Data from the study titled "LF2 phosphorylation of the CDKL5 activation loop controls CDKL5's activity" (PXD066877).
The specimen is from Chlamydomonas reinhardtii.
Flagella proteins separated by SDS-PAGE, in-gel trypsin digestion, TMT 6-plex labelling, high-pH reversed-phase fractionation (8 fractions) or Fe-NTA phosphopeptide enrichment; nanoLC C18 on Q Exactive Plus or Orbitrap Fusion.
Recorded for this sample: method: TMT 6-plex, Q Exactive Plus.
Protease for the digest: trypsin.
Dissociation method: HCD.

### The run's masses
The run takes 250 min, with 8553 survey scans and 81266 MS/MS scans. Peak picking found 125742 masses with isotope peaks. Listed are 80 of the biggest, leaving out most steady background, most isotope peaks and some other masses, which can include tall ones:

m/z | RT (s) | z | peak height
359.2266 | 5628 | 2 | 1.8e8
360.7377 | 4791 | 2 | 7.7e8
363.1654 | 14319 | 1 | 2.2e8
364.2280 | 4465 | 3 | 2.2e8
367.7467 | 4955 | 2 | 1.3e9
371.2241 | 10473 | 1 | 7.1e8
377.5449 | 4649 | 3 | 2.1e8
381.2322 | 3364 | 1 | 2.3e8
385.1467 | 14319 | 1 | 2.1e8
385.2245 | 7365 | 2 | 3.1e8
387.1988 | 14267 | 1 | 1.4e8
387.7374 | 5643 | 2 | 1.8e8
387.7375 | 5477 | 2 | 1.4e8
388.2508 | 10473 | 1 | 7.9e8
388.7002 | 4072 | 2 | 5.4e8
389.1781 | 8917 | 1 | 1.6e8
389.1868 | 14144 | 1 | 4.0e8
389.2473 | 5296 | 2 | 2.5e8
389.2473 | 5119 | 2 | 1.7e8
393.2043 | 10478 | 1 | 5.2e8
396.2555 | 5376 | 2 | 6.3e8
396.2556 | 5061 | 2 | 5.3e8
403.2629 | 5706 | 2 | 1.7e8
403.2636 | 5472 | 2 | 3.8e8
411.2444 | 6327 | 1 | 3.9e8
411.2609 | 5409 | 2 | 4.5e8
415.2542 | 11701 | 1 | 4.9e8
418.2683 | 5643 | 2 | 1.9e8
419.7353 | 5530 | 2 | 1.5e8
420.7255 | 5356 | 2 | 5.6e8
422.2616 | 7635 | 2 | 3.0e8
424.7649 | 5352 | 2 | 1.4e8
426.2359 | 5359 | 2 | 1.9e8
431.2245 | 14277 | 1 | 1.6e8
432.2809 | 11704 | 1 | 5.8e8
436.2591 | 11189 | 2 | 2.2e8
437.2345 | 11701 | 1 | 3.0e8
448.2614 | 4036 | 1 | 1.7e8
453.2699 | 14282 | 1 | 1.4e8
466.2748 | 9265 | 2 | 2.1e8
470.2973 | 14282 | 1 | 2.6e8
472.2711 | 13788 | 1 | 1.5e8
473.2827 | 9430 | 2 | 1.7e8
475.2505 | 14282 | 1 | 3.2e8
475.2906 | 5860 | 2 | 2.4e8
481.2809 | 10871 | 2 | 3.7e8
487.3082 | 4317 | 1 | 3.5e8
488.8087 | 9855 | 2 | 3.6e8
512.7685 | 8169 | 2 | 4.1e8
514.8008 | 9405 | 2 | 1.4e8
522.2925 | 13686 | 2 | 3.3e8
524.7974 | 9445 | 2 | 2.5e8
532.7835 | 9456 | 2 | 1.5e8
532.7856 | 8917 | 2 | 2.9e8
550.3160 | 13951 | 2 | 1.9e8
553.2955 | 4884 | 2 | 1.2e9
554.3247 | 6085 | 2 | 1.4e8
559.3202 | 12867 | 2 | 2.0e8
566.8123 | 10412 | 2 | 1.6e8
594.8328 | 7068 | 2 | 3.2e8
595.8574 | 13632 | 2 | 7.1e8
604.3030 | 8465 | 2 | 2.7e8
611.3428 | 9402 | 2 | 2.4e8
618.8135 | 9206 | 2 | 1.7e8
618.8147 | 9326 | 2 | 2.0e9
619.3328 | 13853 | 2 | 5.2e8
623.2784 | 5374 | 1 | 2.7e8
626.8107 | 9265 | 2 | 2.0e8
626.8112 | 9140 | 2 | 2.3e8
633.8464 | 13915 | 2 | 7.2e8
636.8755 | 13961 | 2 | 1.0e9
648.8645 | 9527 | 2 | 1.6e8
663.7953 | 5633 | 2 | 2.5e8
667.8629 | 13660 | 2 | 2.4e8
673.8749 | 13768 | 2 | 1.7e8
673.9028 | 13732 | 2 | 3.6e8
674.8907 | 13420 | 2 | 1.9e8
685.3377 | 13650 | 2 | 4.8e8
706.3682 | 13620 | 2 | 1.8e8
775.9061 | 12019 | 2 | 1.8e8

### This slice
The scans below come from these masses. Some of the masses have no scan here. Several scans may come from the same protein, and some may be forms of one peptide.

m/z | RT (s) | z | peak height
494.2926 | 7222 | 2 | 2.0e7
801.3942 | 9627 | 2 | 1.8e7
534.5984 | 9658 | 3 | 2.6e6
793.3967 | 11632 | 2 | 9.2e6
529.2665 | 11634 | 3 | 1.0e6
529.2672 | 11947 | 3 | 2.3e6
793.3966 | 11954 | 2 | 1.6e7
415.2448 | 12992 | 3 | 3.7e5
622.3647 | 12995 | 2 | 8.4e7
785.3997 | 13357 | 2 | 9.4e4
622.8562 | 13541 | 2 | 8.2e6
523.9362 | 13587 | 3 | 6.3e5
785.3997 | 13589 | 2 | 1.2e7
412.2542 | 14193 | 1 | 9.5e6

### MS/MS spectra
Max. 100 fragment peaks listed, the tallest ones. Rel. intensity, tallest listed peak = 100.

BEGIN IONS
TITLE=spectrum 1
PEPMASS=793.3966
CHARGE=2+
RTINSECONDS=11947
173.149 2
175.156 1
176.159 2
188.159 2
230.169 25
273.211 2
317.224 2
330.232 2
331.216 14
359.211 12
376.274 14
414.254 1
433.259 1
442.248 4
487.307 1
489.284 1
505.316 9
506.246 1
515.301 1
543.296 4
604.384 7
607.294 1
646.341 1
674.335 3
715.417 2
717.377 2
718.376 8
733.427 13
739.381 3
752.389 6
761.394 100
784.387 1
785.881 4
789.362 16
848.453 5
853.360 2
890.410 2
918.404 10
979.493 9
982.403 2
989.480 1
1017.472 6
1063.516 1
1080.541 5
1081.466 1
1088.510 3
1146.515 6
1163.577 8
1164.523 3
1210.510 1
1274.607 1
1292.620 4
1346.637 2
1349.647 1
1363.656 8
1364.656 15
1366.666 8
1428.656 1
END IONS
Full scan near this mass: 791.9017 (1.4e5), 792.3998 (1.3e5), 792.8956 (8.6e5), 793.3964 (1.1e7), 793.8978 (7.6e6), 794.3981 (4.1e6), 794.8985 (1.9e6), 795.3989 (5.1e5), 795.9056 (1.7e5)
Identified fragments:
376.274 → y1
505.316 → y2
604.384 → y3
733.427 → y4
848.453 → y5
979.493 → y6
1080.541 → y7
359.211 → b1
506.246 → b2
607.294 → b3
853.360 → b5
982.403 → b6
1081.466 → b7
1210.510 → b8
487.307 → y2-H2O
715.417 → y4-H2O
1063.516 → y7-NH3
1163.577 → y8-CH4SO
442.248 → b2-CH4SO
543.296 → b3-CH4SO
674.335 → b4-CH4SO
789.362 → b5-CH4SO
918.404 → b6-CH4SO
1017.472 → b7-CH4SO
1146.515 → b8-CH4SO
331.216 → a1
761.394 → precursor-CH4SO++
784.387 → precursor-H2O++
230.169 → intact tag
Possible sequences: {"[TMT6plex]-EM[Oxidation]TMDEVEK[TMT6plex]": "99%"}
Source protein: Tektin (CHLREDRAFT_24358, A8J8F6)

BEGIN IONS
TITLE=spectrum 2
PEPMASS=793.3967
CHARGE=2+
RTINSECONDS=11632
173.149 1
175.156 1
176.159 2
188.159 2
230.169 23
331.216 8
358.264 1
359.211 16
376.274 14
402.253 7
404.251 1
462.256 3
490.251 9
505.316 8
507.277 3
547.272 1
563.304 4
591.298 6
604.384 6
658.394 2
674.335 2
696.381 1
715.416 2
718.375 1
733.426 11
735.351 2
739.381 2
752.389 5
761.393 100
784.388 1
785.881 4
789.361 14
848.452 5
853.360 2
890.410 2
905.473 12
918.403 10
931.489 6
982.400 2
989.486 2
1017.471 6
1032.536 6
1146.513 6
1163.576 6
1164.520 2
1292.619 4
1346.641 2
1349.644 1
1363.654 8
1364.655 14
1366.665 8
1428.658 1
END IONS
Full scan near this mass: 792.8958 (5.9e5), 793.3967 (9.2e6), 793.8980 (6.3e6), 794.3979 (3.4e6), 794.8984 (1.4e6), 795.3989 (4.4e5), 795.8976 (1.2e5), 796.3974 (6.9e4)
Same precursor as scan 1, but 5 min earlier. A modification may sit on another residue here, which would move the fragments between the two sites. Shared peaks include that scan's b1, b5, b6, y1, y2, y3, y4 and y5.
Identified fragments:
376.274 → y1
505.316 → y2
604.384 → y3
733.426 → y4
848.452 → y5
359.211 → b1
490.251 → b2
591.298 → b3
853.360 → b5
982.400 → b6
358.264 → y1-H2O
715.416 → y4-H2O
931.489 → y6-CH4SO
1032.536 → y7-CH4SO
1163.576 → y8-CH4SO
674.335 → b4-CH4SO
789.361 → b5-CH4SO
918.403 → b6-CH4SO
1017.471 → b7-CH4SO
1146.513 → b8-CH4SO
331.216 → a1
462.256 → a2
563.304 → a3
761.393 → precursor-CH4SO++
784.388 → precursor-H2O++
230.169 → intact tag
Possible sequences: {"[TMT6plex]-EMTM[Oxidation]DEVEK[TMT6plex]": "99%"}
Source protein: Tektin (CHLREDRAFT_24358, A8J8F6)

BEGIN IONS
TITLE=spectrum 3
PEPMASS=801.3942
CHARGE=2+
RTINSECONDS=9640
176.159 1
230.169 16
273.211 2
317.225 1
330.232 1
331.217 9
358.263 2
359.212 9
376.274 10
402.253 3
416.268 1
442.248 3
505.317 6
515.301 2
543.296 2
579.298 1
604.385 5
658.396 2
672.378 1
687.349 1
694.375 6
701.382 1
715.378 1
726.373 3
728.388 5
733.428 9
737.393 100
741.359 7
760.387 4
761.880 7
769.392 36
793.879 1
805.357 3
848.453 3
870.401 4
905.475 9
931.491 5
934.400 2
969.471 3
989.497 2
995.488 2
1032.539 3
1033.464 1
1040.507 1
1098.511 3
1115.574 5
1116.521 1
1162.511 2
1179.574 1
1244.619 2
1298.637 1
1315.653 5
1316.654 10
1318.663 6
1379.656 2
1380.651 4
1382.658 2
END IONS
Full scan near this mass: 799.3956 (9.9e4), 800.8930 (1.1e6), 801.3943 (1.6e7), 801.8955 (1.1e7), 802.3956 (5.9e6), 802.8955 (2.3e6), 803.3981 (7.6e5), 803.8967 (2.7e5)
Against scan 2, this peptide measures about 15.99 Da heavier. Shared peaks include that scan's b1, y1, y2, y3, y4 and y5.
Identified fragments:
376.274 → y1
505.317 → y2
604.385 → y3
733.428 → y4
848.453 → y5
995.488 → y6
359.212 → b1
358.263 → y1-H2O
931.491 → y6-CH4SO
1032.539 → y7-CH4SO
1179.574 → y8-CH4SO
442.248 → b2-CH4SO
543.296 → b3-CH4SO
805.357 → b5-CH4SO
934.400 → b6-CH4SO
1033.464 → b7-CH4SO
1162.511 → b8-CH4SO
331.217 → a1
579.298 → a3
769.392 → precursor-CH4SO++
230.169 → intact tag
Possible sequences: {"[TMT6plex]-EM[Oxidation]TM[Oxidation]DEVEK[TMT6plex]": "99%"}
Source protein: Tektin (CHLREDRAFT_24358, A8J8F6)

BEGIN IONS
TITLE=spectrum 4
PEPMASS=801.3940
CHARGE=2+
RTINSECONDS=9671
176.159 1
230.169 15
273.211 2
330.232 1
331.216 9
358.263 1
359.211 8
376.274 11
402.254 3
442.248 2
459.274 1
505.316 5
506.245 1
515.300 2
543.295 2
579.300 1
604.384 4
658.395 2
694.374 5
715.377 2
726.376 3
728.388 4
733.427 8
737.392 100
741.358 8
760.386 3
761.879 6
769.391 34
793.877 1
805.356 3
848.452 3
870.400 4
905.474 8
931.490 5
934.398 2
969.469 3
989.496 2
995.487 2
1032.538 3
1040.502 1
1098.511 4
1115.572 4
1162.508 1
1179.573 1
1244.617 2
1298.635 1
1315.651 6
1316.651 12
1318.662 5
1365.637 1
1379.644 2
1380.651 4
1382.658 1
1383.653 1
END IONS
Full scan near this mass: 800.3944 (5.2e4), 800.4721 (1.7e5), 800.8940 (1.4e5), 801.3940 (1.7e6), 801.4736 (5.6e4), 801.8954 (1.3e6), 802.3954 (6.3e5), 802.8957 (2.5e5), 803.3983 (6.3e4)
The same precursor as scan 3. The peaks in common include scan 3's b1, y1, y2, y3, y4, y5 and y6.
Identified fragments:
376.274 → y1
505.316 → y2
604.384 → y3
733.427 → y4
848.452 → y5
995.487 → y6
359.211 → b1
506.245 → b2
358.263 → y1-H2O
931.490 → y6-CH4SO
1032.538 → y7-CH4SO
1179.573 → y8-CH4SO
442.248 → b2-CH4SO
543.295 → b3-CH4SO
805.356 → b5-CH4SO
934.398 → b6-CH4SO
1162.508 → b8-CH4SO
331.216 → a1
579.300 → a3
769.391 → precursor-CH4SO++
230.169 → intact tag
Possible sequences: {"[TMT6plex]-EM[Oxidation]TM[Oxidation]DEVEK[TMT6plex]": "99%"}
Source protein: Tektin (CHLREDRAFT_24358, A8J8F6)

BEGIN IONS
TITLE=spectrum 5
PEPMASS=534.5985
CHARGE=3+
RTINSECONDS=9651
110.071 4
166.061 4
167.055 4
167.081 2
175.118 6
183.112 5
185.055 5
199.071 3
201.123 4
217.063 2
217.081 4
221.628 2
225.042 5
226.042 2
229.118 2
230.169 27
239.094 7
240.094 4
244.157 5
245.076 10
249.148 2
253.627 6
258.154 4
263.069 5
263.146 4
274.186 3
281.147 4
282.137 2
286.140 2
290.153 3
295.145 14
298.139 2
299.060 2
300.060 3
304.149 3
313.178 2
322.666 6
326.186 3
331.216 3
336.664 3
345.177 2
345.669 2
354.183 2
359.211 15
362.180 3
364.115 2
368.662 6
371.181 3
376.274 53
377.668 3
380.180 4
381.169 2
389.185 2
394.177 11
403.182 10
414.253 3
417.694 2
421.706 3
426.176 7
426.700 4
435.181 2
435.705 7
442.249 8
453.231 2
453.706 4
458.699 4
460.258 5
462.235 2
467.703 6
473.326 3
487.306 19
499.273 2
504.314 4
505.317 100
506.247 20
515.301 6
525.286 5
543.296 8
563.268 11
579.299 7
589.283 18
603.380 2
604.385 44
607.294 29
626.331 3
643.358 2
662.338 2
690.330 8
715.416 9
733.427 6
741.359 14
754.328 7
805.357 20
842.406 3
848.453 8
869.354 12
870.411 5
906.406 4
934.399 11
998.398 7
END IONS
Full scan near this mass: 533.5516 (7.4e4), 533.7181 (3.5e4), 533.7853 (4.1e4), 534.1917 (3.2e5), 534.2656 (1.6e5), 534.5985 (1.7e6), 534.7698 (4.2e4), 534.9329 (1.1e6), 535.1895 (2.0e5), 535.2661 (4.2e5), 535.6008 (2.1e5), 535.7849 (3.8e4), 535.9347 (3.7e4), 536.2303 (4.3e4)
Same neutral mass as scan 3, at another charge and at about the same time. Shared peaks include scan 3's b1, y1, y2, y3, y4 and y5.
Identified fragments:
376.274 → y1
505.317 → y2
604.385 → y3
733.427 → y4
848.453 → y5
359.211 → b1
506.247 → b2
607.294 → b3
754.328 → b4
869.354 → b5
998.398 → b6
487.306 → y2-H2O
244.157 → y2-H2O++
715.416 → y4-H2O
442.249 → b2-CH4SO
543.296 → b3-CH4SO
589.283 → b3-H2O
690.330 → b4-CH4SO
805.357 → b5-CH4SO
934.399 → b6-CH4SO
331.216 → a1
579.299 → a3
201.123 → EV-CO internal
217.081 → DE-CO internal
229.118 → EV internal
245.076 → DE internal
263.069 → M[Oxidation]D internal
364.115 → TM[Oxidation]D internal
230.169 → intact tag
Possible sequences: {"[TMT6plex]-EM[Oxidation]TM[Oxidation]DEVEK[TMT6plex]": "99%"}
Source protein: Tektin (CHLREDRAFT_24358, A8J8F6)

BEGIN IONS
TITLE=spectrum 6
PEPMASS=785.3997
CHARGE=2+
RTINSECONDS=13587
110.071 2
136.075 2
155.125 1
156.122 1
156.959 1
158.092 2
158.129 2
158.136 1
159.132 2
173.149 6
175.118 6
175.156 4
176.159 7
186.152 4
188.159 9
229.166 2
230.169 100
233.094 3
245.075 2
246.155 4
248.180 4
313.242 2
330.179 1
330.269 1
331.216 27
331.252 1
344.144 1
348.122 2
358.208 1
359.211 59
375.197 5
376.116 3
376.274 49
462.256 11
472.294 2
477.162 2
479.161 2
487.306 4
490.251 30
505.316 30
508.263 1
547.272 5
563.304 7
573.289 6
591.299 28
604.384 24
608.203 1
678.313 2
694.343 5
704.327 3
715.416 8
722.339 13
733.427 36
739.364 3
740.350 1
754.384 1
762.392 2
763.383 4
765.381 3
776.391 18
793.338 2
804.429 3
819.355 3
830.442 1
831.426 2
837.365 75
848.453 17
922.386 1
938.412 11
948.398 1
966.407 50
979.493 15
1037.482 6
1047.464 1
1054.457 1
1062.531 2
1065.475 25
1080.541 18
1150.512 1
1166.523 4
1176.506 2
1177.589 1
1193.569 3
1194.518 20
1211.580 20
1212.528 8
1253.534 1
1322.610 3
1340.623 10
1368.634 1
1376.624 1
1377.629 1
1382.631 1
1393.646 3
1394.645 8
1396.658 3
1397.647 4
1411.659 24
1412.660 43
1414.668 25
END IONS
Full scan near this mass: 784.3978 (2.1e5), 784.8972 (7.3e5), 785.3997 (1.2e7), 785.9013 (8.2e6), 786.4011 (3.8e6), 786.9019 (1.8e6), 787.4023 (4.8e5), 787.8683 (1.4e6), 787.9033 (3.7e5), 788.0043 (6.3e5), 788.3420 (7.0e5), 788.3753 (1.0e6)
Compared with scan 1, the neutral mass is about 15.99 Da lighter. The peaks in common include scan 1's b1, y1, y2, y3, y4, y5, y6 and y7. Shifted by that mass: that scan's b2 to 490.251, b3 to 591.299, b5 to 837.365, b6 to 966.407, b7 to 1065.475.
Identified fragments:
376.274 → y1
505.316 → y2
604.384 → y3
733.427 → y4
848.453 → y5
979.493 → y6
1080.541 → y7
1211.580 → y8
359.211 → b1
490.251 → b2
591.299 → b3
722.339 → b4
837.365 → b5
966.407 → b6
1065.475 → b7
1194.518 → b8
487.306 → y2-H2O
715.416 → y4-H2O
358.208 → y4-H2O++
830.442 → y5-H2O
831.426 → y5-NH3
1062.531 → y7-H2O
1193.569 → y8-H2O
573.289 → b3-H2O
704.327 → b4-H2O
819.355 → b5-H2O
948.398 → b6-H2O
1047.464 → b7-H2O
1176.506 → b8-H2O
331.216 → a1
462.256 → a2
563.304 → a3
694.343 → a4
938.412 → a6
1037.482 → a7
1166.523 → a8
776.391 → precursor-H2O++
233.094 → MT internal
245.075 → DE internal
344.144 → DEV internal
348.122 → TMD internal
376.116 → MDE internal
477.162 → TMDE internal
479.161 → MTMD internal
230.169 → intact tag
Possible sequences: {"[TMT6plex]-EMTMDEVEK[TMT6plex]": "99%"}
Source protein: Tektin (CHLREDRAFT_24358, A8J8F6)

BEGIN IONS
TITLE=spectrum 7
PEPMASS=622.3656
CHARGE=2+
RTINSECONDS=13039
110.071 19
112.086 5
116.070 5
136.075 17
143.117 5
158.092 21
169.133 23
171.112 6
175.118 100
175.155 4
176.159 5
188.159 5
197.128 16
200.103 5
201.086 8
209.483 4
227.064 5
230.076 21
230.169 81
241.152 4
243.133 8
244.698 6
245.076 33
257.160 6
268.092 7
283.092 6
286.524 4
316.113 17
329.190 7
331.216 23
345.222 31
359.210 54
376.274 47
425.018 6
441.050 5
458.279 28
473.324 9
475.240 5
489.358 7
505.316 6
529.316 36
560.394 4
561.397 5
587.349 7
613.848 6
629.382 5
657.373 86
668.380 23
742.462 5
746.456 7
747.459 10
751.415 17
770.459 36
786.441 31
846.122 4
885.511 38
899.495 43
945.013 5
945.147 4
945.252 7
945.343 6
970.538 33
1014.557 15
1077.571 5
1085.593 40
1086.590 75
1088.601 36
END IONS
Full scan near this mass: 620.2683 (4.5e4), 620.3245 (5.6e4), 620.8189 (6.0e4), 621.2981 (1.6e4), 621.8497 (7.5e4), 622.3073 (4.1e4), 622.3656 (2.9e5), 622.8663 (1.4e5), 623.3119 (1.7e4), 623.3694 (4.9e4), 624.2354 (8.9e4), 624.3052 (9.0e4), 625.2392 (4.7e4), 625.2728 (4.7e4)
Identified fragments:
175.118 → y1
345.222 → y3
587.349 → y5
786.441 → y7
885.511 → y8
359.210 → b1
458.279 → b2
529.316 → b3
657.373 → b4
770.459 → b5
899.495 → b6
970.538 → b7
158.092 → y1-NH3
257.160 → y2-NH3
331.216 → a1
629.382 → a4
742.462 → a5
613.848 → precursor-NH3++
143.117 → VA-CO internal
171.112 → VA internal
200.103 → AQ internal
201.086 → EA internal
243.133 → LE internal
112.086 → R-NH3 immonium
230.169 → intact tag
Possible sequences: {"[TMT6plex]-EVAQLEAVR": "99%"}
Source protein: Tektin (CHLREDRAFT_24358, A8J8F6)

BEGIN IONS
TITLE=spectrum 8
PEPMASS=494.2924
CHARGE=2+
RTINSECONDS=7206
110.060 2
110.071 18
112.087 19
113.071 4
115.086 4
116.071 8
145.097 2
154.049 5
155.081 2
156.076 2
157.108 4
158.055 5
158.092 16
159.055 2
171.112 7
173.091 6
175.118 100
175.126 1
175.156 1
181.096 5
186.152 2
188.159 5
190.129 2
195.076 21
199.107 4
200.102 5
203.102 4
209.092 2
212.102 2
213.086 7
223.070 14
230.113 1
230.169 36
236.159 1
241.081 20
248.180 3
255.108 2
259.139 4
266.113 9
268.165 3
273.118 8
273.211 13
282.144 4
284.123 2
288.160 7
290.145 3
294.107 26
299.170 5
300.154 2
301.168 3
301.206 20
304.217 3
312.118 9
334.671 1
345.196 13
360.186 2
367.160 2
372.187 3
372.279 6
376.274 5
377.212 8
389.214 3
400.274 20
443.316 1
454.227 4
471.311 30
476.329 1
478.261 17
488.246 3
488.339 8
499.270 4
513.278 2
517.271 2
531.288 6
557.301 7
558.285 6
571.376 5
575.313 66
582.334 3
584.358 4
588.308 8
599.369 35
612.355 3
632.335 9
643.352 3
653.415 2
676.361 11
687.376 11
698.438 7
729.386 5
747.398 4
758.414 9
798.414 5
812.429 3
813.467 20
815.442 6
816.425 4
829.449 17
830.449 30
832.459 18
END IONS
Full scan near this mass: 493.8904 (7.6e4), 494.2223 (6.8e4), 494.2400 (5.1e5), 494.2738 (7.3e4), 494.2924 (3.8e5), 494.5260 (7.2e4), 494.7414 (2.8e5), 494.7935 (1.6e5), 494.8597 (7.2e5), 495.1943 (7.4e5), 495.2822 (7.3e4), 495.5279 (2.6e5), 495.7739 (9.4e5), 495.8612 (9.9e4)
Identified fragments:
175.118 → y1
290.145 → y2
389.214 → y3
517.271 → y4
259.139 → y4++
588.308 → y5
687.376 → y6
301.206 → b1
400.274 → b2
471.311 → b3
599.369 → b4
698.438 → b5
813.467 → b6
157.108 → y1-H2O
158.092 → y1-NH3
273.118 → y2-NH3
372.187 → y3-NH3
273.211 → a1
372.279 → a2
443.316 → a3
571.376 → a4
299.170 → VAQ internal
112.087 → R-NH3 immonium
230.169 → intact tag
Possible sequences: {"[TMT6plex]-AVAQVDR": "99%"}
Source protein: Tektin (CHLREDRAFT_24358, A8J8F6)

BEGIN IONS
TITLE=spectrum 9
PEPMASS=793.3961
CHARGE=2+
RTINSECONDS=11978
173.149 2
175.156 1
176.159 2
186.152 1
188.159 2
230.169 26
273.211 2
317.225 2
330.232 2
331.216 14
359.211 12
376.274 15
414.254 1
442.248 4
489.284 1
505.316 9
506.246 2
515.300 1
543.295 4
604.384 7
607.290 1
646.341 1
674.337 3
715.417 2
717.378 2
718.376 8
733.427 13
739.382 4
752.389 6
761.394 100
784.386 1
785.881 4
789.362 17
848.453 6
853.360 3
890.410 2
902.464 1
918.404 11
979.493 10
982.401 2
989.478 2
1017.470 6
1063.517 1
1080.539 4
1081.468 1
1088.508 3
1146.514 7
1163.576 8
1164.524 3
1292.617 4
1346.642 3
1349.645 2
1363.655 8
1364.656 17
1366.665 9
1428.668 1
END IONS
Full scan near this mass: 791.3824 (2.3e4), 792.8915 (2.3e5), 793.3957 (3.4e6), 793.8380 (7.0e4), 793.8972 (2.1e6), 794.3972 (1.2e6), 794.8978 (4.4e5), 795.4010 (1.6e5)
Same precursor as scan 1. Shared peaks include scan 1's b7, y1, y2, y3, y4, y5, y6 and y7.
Identified fragments:
376.274 → y1
505.316 → y2
604.384 → y3
733.427 → y4
848.453 → y5
979.493 → y6
1080.539 → y7
359.211 → b1
506.246 → b2
607.290 → b3
853.360 → b5
982.401 → b6
1081.468 → b7
715.417 → y4-H2O
1063.517 → y7-NH3
1163.576 → y8-CH4SO
442.248 → b2-CH4SO
543.295 → b3-CH4SO
674.337 → b4-CH4SO
789.362 → b5-CH4SO
918.404 → b6-CH4SO
1017.470 → b7-CH4SO
1146.514 → b8-CH4SO
331.216 → a1
761.394 → precursor-CH4SO++
784.386 → precursor-H2O++
230.169 → intact tag
Possible sequences: {"[TMT6plex]-EM[Oxidation]TMDEVEK[TMT6plex]": "99%"}
Source protein: Tektin (CHLREDRAFT_24358, A8J8F6)

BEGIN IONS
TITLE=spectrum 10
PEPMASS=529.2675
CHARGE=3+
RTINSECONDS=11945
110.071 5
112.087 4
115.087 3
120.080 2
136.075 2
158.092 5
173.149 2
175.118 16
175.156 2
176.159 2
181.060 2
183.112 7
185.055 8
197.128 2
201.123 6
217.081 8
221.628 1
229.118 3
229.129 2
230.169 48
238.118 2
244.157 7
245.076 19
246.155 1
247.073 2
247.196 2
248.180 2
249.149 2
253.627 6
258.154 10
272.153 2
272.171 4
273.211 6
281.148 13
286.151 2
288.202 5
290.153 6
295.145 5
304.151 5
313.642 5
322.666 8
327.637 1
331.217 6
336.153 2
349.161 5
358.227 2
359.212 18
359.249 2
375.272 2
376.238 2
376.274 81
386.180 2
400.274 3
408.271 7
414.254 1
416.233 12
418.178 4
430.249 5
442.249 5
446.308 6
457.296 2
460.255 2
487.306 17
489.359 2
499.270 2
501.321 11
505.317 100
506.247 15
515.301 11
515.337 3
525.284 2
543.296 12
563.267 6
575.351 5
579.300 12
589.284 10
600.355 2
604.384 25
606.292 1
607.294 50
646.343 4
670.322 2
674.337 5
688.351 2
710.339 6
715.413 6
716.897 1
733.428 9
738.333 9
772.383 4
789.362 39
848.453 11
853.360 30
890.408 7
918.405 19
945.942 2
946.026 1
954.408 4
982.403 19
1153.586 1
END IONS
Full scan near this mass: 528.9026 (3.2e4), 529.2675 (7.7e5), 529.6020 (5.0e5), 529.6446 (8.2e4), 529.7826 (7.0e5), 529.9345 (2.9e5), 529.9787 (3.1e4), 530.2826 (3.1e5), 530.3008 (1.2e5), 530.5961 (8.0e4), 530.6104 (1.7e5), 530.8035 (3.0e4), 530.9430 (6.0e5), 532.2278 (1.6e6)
Same neutral mass as scan 2, in a different charge state, but 5 min later. A modification may sit on another residue here, which would move the fragments between the two sites. Shared peaks include scan 2's b1, b5, b6, y1, y2, y3, y4 and y5.
Identified fragments:
376.274 → y1
505.317 → y2
604.384 → y3
733.428 → y4
848.453 → y5
359.212 → b1
506.247 → b2
607.294 → b3
738.333 → b4
853.360 → b5
982.403 → b6
359.249 → y1-NH3
487.306 → y2-H2O
244.157 → y2-H2O++
715.413 → y4-H2O
442.249 → b2-CH4SO
543.296 → b3-CH4SO
589.284 → b3-H2O
674.337 → b4-CH4SO
789.362 → b5-CH4SO
918.405 → b6-CH4SO
331.217 → a1
579.300 → a3
710.339 → a4
954.408 → a6
201.123 → EV-CO internal
217.081 → DE-CO internal
229.118 → EV internal
245.076 → DE internal
247.073 → MD internal
230.169 → intact tag
Possible sequences: {"[TMT6plex]-EM[Oxidation]TMDEVEK[TMT6plex]": "99%"}
Source protein: Tektin (CHLREDRAFT_24358, A8J8F6)

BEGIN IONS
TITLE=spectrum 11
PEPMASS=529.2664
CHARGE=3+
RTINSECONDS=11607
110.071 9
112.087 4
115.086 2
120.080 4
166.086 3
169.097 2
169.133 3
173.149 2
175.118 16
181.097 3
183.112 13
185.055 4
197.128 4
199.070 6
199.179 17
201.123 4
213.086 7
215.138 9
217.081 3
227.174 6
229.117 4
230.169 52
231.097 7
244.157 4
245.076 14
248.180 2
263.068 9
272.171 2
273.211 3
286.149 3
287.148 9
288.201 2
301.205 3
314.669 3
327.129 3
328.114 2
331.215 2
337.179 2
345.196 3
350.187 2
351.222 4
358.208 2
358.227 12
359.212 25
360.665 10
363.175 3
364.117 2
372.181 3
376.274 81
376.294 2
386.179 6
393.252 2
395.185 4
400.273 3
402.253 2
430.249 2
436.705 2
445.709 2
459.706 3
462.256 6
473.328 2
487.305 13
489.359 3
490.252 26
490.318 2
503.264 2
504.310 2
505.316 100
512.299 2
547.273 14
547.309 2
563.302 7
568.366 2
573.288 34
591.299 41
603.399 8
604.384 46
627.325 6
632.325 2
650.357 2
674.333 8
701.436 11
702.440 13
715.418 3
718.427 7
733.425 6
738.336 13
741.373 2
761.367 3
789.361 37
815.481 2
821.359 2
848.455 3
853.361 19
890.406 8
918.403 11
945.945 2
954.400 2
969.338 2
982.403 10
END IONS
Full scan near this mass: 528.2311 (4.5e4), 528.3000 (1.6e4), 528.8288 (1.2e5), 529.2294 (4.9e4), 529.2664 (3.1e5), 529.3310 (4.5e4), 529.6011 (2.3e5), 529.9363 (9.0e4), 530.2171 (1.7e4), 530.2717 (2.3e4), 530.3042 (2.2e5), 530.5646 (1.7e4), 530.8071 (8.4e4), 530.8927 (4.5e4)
The same neutral mass as scan 9, in a different charge state, but 6 min earlier. A modification may sit on another residue here, which would move the fragments between the two sites. The peaks in common include that scan's b1, b5, b6, y1, y2, y3, y4 and y5.
Identified fragments:
376.274 → y1
505.316 → y2
604.384 → y3
733.425 → y4
848.455 → y5
359.212 → b1
490.252 → b2
591.299 → b3
738.336 → b4
853.361 → b5
982.403 → b6
487.305 → y2-H2O
244.157 → y2-H2O++
715.418 → y4-H2O
358.208 → y4-H2O++
573.288 → b3-H2O
674.333 → b4-CH4SO
789.361 → b5-CH4SO
918.403 → b6-CH4SO
331.215 → a1
462.256 → a2
563.302 → a3
201.123 → EV-CO internal
217.081 → DE-CO internal
229.117 → EV internal
245.076 → DE internal
263.068 → M[Oxidation]D internal
364.117 → TM[Oxidation]D internal
230.169 → intact tag
Possible sequences: {"[TMT6plex]-EMTM[Oxidation]DEVEK[TMT6plex]": "99%"}
Source protein: Tektin (CHLREDRAFT_24358, A8J8F6)

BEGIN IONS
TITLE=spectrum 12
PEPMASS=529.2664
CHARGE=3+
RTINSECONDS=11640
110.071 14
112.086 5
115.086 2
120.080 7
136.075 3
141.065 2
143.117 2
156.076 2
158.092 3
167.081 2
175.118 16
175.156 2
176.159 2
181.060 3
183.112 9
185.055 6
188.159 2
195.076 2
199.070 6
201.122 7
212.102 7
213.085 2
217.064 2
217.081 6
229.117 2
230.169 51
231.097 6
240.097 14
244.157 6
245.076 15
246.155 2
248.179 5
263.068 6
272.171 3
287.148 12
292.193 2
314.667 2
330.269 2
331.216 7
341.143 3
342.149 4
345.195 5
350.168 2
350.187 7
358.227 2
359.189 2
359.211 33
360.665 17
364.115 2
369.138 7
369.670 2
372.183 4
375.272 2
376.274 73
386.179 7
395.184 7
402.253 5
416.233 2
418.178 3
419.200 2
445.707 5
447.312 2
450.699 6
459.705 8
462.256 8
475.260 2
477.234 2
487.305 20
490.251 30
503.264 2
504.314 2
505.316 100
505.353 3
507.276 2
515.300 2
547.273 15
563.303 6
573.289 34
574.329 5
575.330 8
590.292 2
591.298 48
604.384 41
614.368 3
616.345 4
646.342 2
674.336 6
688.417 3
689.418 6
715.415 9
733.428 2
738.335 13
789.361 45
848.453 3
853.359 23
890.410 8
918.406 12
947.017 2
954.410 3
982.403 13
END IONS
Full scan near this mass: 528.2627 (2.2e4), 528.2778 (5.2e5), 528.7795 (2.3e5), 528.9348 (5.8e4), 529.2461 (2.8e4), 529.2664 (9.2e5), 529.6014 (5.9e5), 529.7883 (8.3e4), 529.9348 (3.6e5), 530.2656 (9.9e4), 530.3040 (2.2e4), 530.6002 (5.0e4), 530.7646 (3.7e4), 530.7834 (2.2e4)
Same precursor as scan 11. Shared peaks include scan 11's b4, b5, b6, y1, y2, y3, y4 and y5.
Identified fragments:
376.274 → y1
505.316 → y2
604.384 → y3
733.428 → y4
848.453 → y5
359.211 → b1
490.251 → b2
591.298 → b3
738.335 → b4
853.359 → b5
982.403 → b6
487.305 → y2-H2O
244.157 → y2-H2O++
715.415 → y4-H2O
573.289 → b3-H2O
674.336 → b4-CH4SO
789.361 → b5-CH4SO
918.406 → b6-CH4SO
331.216 → a1
462.256 → a2
563.303 → a3
954.410 → a6
201.122 → EV-CO internal
217.081 → DE-CO internal
229.117 → EV internal
245.076 → DE internal
263.068 → M[Oxidation]D internal
364.115 → TM[Oxidation]D internal
230.169 → intact tag
Possible sequences: {"[TMT6plex]-EMTM[Oxidation]DEVEK[TMT6plex]": "99%"}
Source protein: Tektin (CHLREDRAFT_24358, A8J8F6)

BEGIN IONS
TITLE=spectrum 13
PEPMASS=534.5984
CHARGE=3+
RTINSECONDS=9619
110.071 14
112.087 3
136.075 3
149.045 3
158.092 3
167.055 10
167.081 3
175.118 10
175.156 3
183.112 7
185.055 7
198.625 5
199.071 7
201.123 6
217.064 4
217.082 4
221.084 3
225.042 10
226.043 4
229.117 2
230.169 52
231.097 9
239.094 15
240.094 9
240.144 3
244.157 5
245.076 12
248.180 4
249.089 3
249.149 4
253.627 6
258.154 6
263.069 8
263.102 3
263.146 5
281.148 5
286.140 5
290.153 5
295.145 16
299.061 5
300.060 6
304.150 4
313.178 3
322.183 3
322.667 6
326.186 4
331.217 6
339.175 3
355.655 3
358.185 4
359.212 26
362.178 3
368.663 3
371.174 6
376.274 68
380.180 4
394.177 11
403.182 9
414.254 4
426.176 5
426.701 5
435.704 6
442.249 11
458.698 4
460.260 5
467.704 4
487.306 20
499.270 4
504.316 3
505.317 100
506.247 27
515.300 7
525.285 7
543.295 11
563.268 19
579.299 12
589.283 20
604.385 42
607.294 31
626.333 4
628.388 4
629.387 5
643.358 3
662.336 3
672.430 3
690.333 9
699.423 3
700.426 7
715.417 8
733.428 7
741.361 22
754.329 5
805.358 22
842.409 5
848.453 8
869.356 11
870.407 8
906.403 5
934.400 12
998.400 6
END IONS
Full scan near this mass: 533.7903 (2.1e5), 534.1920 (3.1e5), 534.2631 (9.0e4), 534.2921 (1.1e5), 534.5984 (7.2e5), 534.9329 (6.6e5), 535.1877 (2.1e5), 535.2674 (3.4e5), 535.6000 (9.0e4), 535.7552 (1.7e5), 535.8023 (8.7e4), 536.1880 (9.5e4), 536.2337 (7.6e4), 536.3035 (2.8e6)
Same neutral mass as scan 4, in a different charge state. Shared peaks include that scan's b1, b2, y1, y2, y3, y4 and y5.
Identified fragments:
376.274 → y1
505.317 → y2
604.385 → y3
733.428 → y4
848.453 → y5
359.212 → b1
506.247 → b2
607.294 → b3
754.329 → b4
869.356 → b5
998.400 → b6
487.306 → y2-H2O
244.157 → y2-H2O++
715.417 → y4-H2O
442.249 → b2-CH4SO
543.295 → b3-CH4SO
589.283 → b3-H2O
690.333 → b4-CH4SO
805.358 → b5-CH4SO
934.400 → b6-CH4SO
331.217 → a1
579.299 → a3
201.123 → EV-CO internal
217.082 → DE-CO internal
229.117 → EV internal
245.076 → DE internal
249.089 → M[Oxidation]T internal
263.069 → M[Oxidation]D internal
230.169 → intact tag
Possible sequences: {"[TMT6plex]-EM[Oxidation]TM[Oxidation]DEVEK[TMT6plex]": "99%"}
Source protein: Tektin (CHLREDRAFT_24358, A8J8F6)

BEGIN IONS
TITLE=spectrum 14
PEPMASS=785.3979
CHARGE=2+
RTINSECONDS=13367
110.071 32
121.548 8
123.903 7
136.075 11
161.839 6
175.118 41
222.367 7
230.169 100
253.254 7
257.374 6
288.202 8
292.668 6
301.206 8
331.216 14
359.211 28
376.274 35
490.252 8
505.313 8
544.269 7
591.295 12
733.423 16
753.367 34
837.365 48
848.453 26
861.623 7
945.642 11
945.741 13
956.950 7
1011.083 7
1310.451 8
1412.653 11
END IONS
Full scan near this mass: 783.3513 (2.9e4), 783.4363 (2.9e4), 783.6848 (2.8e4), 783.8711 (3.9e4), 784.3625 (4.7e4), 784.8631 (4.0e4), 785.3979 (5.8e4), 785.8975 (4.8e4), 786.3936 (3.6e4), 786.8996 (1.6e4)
The same precursor as scan 6, but 4 min earlier. Shared peaks include scan 6's b1, b2, b3, b5, y1, y2, y4 and y5.
Identified fragments:
376.274 → y1
505.313 → y2
733.423 → y4
848.453 → y5
359.211 → b1
490.252 → b2
591.295 → b3
837.365 → b5
331.216 → a1
230.169 → intact tag
Possible sequences: {"[TMT6plex]-EMTMDEVEK[TMT6plex]": "99%"}
Source protein: Tektin (CHLREDRAFT_24358, A8J8F6)

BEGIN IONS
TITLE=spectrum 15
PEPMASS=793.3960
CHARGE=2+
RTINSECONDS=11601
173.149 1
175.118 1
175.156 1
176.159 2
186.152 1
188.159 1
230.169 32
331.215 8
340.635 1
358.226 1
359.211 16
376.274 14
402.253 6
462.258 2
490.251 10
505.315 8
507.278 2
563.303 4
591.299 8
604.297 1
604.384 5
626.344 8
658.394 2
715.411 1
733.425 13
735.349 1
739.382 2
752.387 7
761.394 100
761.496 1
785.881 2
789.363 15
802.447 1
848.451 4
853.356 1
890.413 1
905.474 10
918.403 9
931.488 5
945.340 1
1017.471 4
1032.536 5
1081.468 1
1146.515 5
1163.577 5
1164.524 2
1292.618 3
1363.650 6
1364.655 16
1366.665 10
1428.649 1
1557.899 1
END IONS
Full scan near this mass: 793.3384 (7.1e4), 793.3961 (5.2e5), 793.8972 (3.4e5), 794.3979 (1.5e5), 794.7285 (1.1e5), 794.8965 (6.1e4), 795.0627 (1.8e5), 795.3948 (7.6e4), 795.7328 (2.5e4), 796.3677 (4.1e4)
The same neutral mass as scan 11, in a different charge state and at about the same time. Recurring here: that scan's b2, b3, b5, y1, y2, y3, y4 and y5.
Identified fragments:
376.274 → y1
505.315 → y2
604.384 → y3
733.425 → y4
848.451 → y5
359.211 → b1
490.251 → b2
591.299 → b3
853.356 → b5
1081.468 → b7
715.411 → y4-H2O
931.488 → y6-CH4SO
1032.536 → y7-CH4SO
1163.577 → y8-CH4SO
789.363 → b5-CH4SO
918.403 → b6-CH4SO
1017.471 → b7-CH4SO
1146.515 → b8-CH4SO
331.215 → a1
462.258 → a2
563.303 → a3
761.394 → precursor-CH4SO++
230.169 → intact tag
Possible sequences: {"[TMT6plex]-EMTM[Oxidation]DEVEK[TMT6plex]": "99%"}
Source protein: Tektin (CHLREDRAFT_24358, A8J8F6)

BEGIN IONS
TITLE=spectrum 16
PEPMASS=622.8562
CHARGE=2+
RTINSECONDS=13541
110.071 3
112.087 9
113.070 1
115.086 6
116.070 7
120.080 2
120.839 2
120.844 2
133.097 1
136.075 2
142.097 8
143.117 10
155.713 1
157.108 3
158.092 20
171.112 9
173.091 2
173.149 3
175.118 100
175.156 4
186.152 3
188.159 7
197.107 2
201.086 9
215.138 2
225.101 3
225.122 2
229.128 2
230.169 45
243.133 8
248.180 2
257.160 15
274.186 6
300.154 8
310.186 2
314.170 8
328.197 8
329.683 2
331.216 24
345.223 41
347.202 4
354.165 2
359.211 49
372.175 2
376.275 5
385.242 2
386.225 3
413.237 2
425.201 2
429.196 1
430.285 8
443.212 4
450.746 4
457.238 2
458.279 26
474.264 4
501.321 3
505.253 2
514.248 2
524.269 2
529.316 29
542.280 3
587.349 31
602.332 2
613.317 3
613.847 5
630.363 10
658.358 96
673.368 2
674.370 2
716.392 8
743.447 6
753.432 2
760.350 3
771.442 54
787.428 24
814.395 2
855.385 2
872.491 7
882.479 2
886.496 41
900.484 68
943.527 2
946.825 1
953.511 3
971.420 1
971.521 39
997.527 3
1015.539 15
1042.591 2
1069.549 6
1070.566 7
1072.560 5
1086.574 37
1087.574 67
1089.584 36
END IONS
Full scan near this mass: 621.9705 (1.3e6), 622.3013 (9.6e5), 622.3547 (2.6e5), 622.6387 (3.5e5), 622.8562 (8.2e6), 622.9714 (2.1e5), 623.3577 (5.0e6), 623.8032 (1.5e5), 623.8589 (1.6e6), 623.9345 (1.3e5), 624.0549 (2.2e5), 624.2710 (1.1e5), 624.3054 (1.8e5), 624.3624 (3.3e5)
Relative to scan 7, the neutral mass is about 0.98 Da heavier. The peaks in common include that scan's b1, b2, b3, y1, y3 and y5. Shifted by that mass: that scan's b4 to 658.358, b5 to 771.442, b6 to 900.484, b7 to 971.521, y7 to 787.428.
Identified fragments:
175.118 → y1
274.186 → y2
345.223 → y3
474.264 → y4
587.349 → y5
716.392 → y6
787.428 → y7
886.496 → y8
359.211 → b1
458.279 → b2
529.316 → b3
658.358 → b4
771.442 → b5
900.484 → b6
971.521 → b7
157.108 → y1-H2O
158.092 → y1-NH3
257.160 → y2-NH3
328.197 → y3-NH3
457.238 → y4-NH3
753.432 → b5-H2O
882.479 → b6-H2O
953.511 → b7-H2O
331.216 → a1
430.285 → a2
501.321 → a3
630.363 → a4
743.447 → a5
872.491 → a6
943.527 → a7
613.847 → precursor-H2O++
143.117 → VA-CO internal
171.112 → VA internal
173.091 → AQ[Deamidated]-CO internal
201.086 → AQ[Deamidated] internal
215.138 → Q[Deamidated]L-CO internal
243.133 → Q[Deamidated]L internal
300.154 → VAQ[Deamidated] internal
314.170 → AQ[Deamidated]L internal
354.165 → Q[Deamidated]LE-H2O internal
372.175 → Q[Deamidated]LE internal
413.237 → VAQ[Deamidated]L internal
443.212 → AQ[Deamidated]LE internal
112.087 → R-NH3 immonium
230.169 → intact tag
Possible sequences: {"[TMT6plex]-EVAQ[Deamidated]LEAVR": "99%"}
Source protein: Tektin (CHLREDRAFT_24358, A8J8F6)

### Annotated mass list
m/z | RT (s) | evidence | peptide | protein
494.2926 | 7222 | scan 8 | [TMT6plex]-AVAQVDR | CHLREDRAFT_24358
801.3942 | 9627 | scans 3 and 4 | [TMT6plex]-EM[Oxidation]TM[Oxidation]DEVEK[TMT6plex] | CHLREDRAFT_24358
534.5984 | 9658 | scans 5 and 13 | [TMT6plex]-EM[Oxidation]TM[Oxidation]DEVEK[TMT6plex] | CHLREDRAFT_24358
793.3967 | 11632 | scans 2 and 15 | [TMT6plex]-EMTM[Oxidation]DEVEK[TMT6plex] | CHLREDRAFT_24358
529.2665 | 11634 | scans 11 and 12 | [TMT6plex]-EMTM[Oxidation]DEVEK[TMT6plex] | CHLREDRAFT_24358
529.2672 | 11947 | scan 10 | [TMT6plex]-EM[Oxidation]TMDEVEK[TMT6plex] | CHLREDRAFT_24358
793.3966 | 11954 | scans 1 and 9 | [TMT6plex]-EM[Oxidation]TMDEVEK[TMT6plex] | CHLREDRAFT_24358
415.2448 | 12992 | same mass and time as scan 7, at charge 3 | [TMT6plex]-EVAQLEAVR | CHLREDRAFT_24358
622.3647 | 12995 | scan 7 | [TMT6plex]-EVAQLEAVR | CHLREDRAFT_24358
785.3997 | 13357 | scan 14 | [TMT6plex]-EMTMDEVEK[TMT6plex] | CHLREDRAFT_24358
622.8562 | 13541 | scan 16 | [TMT6plex]-EVAQ[Deamidated]LEAVR | CHLREDRAFT_24358
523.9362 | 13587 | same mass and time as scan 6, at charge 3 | [TMT6plex]-EMTMDEVEK[TMT6plex] | CHLREDRAFT_24358
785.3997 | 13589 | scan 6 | [TMT6plex]-EMTMDEVEK[TMT6plex] | CHLREDRAFT_24358
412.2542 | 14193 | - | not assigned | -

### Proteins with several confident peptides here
- Scans 1, 2, 3, 4, 5, 6, 7, 8, 9, 10, 11, 12, 13, 14, 15 and 16: 3 peptides of Tektin (CHLREDRAFT_24358, A8J8F6). These scans cover residues 146-154 and 173-188 of its 482 residues.